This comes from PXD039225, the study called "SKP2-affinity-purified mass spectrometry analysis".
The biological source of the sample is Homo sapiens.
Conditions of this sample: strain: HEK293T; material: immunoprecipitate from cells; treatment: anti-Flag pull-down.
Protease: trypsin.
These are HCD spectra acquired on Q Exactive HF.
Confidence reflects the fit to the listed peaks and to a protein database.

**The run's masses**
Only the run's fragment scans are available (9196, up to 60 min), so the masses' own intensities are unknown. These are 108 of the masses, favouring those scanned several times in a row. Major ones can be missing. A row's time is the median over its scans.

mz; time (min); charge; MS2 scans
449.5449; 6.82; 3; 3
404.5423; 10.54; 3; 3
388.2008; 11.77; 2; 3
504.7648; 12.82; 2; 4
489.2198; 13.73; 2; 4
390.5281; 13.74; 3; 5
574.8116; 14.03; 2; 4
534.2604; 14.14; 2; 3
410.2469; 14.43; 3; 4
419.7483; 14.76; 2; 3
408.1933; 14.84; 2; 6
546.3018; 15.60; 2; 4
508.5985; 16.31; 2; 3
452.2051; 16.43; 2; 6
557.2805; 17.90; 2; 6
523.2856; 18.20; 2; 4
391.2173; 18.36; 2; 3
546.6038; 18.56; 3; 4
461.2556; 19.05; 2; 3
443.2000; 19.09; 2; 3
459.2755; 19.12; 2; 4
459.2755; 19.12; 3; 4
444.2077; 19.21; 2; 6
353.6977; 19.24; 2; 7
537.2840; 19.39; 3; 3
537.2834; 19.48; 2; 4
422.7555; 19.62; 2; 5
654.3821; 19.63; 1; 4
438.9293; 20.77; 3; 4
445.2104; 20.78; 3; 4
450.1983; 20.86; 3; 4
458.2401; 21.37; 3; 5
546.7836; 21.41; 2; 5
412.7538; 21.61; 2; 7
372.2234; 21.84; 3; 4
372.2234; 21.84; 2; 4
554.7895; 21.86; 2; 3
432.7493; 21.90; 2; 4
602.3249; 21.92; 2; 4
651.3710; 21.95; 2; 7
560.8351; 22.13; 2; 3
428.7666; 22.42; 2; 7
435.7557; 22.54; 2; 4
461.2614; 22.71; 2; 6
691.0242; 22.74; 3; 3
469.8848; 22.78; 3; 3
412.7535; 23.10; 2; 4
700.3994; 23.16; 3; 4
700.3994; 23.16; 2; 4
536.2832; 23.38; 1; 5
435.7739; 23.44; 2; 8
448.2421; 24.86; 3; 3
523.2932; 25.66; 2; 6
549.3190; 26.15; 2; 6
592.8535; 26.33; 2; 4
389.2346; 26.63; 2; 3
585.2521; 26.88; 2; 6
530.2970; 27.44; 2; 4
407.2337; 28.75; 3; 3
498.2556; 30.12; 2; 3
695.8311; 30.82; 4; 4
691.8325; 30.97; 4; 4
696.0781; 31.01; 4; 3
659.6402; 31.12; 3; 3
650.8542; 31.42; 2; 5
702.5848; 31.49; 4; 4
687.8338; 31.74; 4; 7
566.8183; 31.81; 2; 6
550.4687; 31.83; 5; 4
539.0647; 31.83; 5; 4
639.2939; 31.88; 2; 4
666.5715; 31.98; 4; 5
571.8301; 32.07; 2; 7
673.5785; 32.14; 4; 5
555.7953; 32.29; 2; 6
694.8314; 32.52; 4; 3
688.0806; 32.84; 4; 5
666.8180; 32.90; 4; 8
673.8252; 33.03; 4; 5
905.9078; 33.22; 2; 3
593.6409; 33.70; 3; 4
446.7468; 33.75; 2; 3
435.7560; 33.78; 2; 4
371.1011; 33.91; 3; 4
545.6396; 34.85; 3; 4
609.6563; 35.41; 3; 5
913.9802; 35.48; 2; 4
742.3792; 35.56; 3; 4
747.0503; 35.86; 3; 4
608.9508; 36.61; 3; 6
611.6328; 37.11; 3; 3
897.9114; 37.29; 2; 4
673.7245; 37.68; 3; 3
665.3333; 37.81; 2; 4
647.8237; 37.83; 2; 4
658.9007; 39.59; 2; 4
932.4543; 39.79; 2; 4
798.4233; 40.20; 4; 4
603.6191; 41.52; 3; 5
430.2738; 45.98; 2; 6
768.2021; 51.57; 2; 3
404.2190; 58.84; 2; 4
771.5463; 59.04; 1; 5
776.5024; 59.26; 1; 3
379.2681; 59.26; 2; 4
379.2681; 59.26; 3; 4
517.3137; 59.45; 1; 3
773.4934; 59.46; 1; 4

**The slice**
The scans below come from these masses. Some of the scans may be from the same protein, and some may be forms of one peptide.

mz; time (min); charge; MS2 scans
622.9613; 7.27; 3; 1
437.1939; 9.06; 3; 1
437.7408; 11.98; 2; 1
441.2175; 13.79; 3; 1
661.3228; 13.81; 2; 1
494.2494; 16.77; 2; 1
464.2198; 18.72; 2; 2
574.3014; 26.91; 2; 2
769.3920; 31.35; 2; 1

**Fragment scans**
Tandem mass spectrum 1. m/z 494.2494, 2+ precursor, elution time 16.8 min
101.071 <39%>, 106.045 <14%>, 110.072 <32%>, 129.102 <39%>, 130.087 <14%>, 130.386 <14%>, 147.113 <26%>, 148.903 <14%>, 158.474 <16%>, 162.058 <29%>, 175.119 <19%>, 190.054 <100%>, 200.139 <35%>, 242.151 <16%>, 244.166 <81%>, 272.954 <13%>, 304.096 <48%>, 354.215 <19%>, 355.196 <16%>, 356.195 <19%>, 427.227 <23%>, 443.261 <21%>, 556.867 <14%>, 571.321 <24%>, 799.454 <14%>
Ion assignments: 147.113: y1+, 244.166: y2+, 443.261: y4+, 571.321: y5+, 190.054: b1+, 304.096: b2+, 129.102: y1-H2O+, 130.087: y1-NH3+, 354.215: y3-H2O+, 355.196: y3-NH3+, 162.058: a1+, 242.151: internal-LQ, 356.195: internal-NLQ, 427.227: internal-NLQA, 101.071: Q immonium
Proposed sequence: (+42.01)-M(+15.99)NLQAQPK 99%
From: Mitotic deacetylase-associated SANT domain protein (MIDEAS, Q6PJG2)

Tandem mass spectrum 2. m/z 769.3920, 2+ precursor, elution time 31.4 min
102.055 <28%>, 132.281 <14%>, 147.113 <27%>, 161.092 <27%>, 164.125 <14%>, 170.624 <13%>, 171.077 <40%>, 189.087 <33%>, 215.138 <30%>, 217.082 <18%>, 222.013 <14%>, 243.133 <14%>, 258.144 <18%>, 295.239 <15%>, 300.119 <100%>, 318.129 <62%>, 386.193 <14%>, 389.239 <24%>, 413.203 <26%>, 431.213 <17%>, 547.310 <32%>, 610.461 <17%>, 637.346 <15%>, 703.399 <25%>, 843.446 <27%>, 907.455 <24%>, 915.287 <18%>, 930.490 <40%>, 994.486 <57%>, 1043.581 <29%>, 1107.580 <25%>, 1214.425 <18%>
Ion assignments: 147.113: y1+, 389.239: y3+, 547.310: y5+, 703.399: y7+, 907.455: y9+, 994.486: y10+, 1107.580: y11+, 189.087: b2+, 318.129: b3+, 431.213: b4+, 258.144: y2-H2O+, 930.490: y10-CH4SO+, 171.077: b2-H2O+, 300.119: b3-H2O+, 413.203: b4-H2O+, 161.092: a2+, 215.138: internal-EL-CO, 217.082: internal-SE, 243.133: internal-EL, 102.055: E immonium
Proposed sequence: TSELLSGM(+15.99)GVSALEK 99%
From: S-phase kinase-associated protein 2 (SKP2, Q13309)

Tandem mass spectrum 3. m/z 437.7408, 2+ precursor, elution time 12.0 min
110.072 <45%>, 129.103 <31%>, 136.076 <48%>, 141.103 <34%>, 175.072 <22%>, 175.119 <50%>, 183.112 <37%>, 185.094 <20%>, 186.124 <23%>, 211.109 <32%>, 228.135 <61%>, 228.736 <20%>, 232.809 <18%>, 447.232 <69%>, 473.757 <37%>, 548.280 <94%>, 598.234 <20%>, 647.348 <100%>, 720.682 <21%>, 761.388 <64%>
Ion assignments: 175.119: y1+, 447.232: y4+, 548.280: y5+, 647.348: y6+, 761.388: y7+, 228.135: b2+, 211.109: b2-NH3+
Proposed sequence: INVTSNAR 99%
From: S phase cyclin A-associated protein in the endoplasmic reticulum (SCAPER, Q9BY12)

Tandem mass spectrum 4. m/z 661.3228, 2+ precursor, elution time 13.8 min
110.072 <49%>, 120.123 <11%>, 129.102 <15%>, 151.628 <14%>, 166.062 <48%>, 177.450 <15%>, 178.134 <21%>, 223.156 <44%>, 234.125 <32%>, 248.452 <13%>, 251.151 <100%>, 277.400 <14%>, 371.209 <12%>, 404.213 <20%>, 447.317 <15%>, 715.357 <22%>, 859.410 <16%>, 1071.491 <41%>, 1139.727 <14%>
Ion assignments: 404.213: y4+, 715.357: y7+, 859.410: y9+, 1071.491: y11+, 251.151: b2+, 129.102: y1-H2O+, 223.156: a2+, 110.072: H immonium
Proposed sequence: LHPDGSPDVAGEK 90%
From: Treslin (TICRR, Q7Z2Z1)

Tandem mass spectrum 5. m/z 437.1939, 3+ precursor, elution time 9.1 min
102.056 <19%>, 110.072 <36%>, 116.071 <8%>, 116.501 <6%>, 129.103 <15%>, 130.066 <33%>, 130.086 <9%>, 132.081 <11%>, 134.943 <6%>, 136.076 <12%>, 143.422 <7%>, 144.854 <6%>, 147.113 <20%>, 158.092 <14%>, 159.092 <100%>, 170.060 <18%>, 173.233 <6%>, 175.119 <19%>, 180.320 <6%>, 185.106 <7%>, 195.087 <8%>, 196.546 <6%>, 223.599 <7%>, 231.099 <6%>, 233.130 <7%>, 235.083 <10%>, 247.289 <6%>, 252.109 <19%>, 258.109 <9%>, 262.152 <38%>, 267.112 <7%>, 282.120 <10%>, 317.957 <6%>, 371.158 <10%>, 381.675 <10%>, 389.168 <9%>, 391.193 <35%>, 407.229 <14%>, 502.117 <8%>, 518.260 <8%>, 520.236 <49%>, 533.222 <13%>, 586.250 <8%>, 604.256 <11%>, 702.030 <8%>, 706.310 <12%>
Ion assignments: 175.119: y1+, 262.152: y2+, 391.193: y3+, 520.236: y4+, 706.310: y5+, 252.109: b2+, 389.168: b3+, 195.087: b3++, 223.599: b4++, 533.222: b5+, 267.112: b5++, 604.256: b6+, 158.092: y1-NH3+, 235.083: b2-NH3+, 371.158: b3-H2O+, 258.109: b5-H2O++, 586.250: b6-H2O+, 282.120: internal-HGS, 102.056: E immonium, 110.072: H immonium, 159.092: W immonium
Proposed sequence: NHHGSAWEQ(+0.98)SR 99%
From: Filaggrin (FLG, P20930), a common contaminant

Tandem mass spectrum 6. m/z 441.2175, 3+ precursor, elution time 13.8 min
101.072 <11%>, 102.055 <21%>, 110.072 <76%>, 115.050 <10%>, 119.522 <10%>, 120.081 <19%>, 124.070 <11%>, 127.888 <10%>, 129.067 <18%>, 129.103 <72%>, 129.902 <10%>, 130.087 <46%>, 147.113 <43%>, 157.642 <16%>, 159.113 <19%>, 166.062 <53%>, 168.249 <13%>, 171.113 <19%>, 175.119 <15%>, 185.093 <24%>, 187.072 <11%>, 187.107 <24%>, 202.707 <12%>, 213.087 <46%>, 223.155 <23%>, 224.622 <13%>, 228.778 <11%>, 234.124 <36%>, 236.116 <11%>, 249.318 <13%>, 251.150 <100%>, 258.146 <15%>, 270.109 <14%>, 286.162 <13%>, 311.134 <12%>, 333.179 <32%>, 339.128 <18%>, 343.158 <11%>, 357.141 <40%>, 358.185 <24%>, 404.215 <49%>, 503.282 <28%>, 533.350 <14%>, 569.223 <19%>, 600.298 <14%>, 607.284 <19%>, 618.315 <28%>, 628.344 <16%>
Ion assignments: 147.113: y1+, 333.179: y3+, 404.215: y4+, 503.282: y5+, 618.315: y6+, 358.185: y7++, 251.150: b2+, 607.284: b6+, 129.103: y1-H2O+, 130.087: y1-NH3+, 258.146: y2-H2O+, 600.298: y6-H2O+, 223.155: a2+, 101.072: internal-AG-CO, 129.067: internal-AG, 171.113: internal-VA, 185.093: internal-SP, 187.072: internal-GE, 213.087: internal-PD, 270.109: internal-PDG, 357.141: internal-PDGS, 569.223: internal-PDGSPD, 102.055: E immonium, 110.072: H immonium
Proposed sequence: LHPDGSPDVAGEK 99%
From: Treslin (TICRR, Q7Z2Z1)

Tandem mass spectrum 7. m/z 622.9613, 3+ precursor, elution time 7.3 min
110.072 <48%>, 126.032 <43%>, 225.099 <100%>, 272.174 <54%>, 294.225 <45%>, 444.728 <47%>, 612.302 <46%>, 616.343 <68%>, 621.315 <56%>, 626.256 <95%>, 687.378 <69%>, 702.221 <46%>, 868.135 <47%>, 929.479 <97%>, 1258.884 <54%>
Ion assignments: 272.174: y2+, 616.343: y5+, 687.378: y6+, 929.479: y9+, 621.315: y13++, 225.099: b2+, 626.256: b6+, 612.302: y13-H2O++, 110.072: H immonium
Proposed sequence: SHESNAPGSAGGQASEKPR 90%
From: Mitotic deacetylase-associated SANT domain protein (MIDEAS, Q6PJG2)

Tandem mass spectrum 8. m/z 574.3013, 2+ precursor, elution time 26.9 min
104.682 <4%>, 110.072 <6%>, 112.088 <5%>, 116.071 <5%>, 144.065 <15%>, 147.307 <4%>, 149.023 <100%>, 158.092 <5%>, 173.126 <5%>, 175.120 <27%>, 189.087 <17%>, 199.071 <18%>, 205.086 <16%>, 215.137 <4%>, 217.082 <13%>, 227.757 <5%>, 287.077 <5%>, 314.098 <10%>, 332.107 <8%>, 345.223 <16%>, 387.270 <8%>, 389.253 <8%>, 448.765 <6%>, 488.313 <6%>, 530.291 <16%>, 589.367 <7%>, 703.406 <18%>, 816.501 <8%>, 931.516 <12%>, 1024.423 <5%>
Ion assignments: 175.120: y1+, 488.313: y4+, 703.406: y6+, 816.501: y7+, 332.107: b3+, 158.092: y1-NH3+, 314.098: b3-H2O+, 112.088: R-NH3 immonium
Proposed sequence: DSELSQLSLR 90%
From: Myosin-7B (MYH7B, A7E2Y1)

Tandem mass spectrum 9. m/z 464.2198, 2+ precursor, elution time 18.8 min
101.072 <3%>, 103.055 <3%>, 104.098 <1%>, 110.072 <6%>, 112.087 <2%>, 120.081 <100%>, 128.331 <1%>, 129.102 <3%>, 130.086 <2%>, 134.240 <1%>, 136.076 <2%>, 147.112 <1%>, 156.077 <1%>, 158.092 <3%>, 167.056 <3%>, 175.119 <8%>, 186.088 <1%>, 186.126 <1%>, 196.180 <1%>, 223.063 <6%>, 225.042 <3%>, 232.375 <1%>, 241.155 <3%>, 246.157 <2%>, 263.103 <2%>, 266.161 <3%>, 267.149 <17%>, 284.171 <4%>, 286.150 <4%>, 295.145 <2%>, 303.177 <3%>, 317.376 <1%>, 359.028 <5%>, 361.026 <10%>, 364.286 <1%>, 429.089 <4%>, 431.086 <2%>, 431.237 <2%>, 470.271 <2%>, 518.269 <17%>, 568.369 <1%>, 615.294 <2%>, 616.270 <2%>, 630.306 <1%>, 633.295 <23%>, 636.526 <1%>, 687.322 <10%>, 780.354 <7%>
Ion assignments: 175.119: y1+, 246.157: y2+, 303.177: y3+, 431.237: y4+, 518.269: y5+, 633.295: y6+, 780.354: y7+, 295.145: b2+, 158.092: y1-NH3+, 286.150: y3-NH3+, 615.294: y6-H2O+, 616.270: y6-NH3+, 267.149: a2+, 186.088: internal-QG, 263.103: internal-FD, 101.072: Q immonium, 112.087: R-NH3 immonium, 120.081: F immonium
Proposed sequence: FFDSQGAR 99%
From: Treslin (TICRR, Q7Z2Z1)

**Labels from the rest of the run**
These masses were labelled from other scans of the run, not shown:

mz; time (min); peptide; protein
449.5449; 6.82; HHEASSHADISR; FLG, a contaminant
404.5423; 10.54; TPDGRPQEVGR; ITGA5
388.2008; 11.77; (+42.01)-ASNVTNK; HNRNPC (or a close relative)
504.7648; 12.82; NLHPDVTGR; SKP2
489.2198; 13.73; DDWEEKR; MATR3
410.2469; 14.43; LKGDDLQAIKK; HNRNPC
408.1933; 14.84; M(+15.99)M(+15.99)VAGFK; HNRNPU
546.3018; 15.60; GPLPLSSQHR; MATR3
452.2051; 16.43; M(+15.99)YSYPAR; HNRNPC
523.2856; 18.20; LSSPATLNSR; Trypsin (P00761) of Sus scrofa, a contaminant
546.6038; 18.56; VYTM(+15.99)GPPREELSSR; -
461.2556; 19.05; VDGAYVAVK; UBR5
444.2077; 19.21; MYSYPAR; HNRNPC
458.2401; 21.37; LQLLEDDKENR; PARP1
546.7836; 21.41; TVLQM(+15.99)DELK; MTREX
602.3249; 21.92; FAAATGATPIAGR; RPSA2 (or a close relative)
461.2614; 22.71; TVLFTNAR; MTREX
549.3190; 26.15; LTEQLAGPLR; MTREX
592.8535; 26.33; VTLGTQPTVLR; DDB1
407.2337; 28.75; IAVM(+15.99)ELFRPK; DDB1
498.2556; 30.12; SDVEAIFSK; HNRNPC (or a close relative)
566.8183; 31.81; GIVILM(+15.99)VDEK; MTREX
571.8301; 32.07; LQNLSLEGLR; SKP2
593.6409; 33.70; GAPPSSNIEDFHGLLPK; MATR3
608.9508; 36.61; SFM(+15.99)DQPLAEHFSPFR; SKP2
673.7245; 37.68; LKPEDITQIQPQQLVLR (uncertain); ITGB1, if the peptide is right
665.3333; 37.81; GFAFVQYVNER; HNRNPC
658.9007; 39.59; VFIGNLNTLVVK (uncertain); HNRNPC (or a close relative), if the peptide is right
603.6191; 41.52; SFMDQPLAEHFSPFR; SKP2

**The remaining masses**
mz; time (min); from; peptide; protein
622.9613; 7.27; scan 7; SHESNAPGSAGGQASEKPR; MIDEAS
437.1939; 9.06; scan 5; NHHGSAWEQ(+0.98)SR; FLG, a contaminant
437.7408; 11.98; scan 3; INVTSNAR; SCAPER
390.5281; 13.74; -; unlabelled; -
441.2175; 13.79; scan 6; LHPDGSPDVAGEK; TICRR
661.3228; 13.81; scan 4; LHPDGSPDVAGEK; TICRR
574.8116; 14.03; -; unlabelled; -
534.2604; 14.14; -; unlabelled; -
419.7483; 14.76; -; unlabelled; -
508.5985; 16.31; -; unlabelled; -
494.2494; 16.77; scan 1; (+42.01)-M(+15.99)NLQAQPK; MIDEAS
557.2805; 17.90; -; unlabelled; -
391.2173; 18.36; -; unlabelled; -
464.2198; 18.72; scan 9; FFDSQGAR; TICRR
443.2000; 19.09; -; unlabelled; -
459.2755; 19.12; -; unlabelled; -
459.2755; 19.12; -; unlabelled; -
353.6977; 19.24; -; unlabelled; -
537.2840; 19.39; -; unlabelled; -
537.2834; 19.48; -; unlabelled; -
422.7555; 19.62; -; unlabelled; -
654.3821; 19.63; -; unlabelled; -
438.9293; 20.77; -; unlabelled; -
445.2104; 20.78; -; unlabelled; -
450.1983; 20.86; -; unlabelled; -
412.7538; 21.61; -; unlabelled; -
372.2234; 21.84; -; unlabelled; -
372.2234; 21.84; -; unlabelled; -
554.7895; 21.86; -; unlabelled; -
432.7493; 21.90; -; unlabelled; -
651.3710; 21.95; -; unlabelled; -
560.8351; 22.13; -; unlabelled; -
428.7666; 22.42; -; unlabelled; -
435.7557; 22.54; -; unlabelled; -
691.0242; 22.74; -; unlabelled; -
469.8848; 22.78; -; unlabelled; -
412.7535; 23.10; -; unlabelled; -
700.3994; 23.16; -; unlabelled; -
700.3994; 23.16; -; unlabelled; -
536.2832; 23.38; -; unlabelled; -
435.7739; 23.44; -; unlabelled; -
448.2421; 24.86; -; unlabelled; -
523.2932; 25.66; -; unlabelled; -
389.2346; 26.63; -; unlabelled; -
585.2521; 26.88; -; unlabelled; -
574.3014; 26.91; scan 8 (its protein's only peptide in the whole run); DSELSQLSLR; MYH7B (rests on one peptide)
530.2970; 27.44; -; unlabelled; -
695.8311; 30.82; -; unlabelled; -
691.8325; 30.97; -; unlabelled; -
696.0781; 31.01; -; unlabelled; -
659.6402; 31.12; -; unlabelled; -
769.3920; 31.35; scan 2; TSELLSGM(+15.99)GVSALEK; SKP2
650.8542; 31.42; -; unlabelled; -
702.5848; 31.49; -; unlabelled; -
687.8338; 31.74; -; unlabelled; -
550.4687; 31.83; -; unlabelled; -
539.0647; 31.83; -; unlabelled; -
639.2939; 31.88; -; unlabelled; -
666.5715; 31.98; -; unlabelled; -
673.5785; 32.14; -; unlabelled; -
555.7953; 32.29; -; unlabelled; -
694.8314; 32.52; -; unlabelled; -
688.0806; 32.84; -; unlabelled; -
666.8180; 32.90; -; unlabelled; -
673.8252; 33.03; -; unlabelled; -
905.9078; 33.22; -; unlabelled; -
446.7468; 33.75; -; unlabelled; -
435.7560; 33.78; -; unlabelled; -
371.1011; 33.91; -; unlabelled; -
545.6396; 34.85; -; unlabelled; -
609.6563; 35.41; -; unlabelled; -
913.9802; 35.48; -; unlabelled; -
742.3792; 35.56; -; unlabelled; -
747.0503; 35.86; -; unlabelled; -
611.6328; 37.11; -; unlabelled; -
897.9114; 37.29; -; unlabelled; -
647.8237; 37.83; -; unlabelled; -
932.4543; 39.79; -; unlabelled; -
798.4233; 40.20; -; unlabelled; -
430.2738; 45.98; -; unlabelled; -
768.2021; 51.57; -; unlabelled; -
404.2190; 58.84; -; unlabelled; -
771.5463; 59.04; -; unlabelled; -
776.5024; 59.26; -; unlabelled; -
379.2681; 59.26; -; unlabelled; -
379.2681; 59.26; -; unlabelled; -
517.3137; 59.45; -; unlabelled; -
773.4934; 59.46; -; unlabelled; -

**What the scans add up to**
- Scans 1 and 7: 2 peptides of Mitotic deacetylase-associated SANT domain protein (MIDEAS, Q6PJG2). These scans cover residues 1-8 and 988-1006 of its 1045 residues.
- Scans 4, 6 and 9: 2 peptides of Treslin (TICRR, Q7Z2Z1). These scans cover residues 49-56 and 594-606 of its 1910 residues.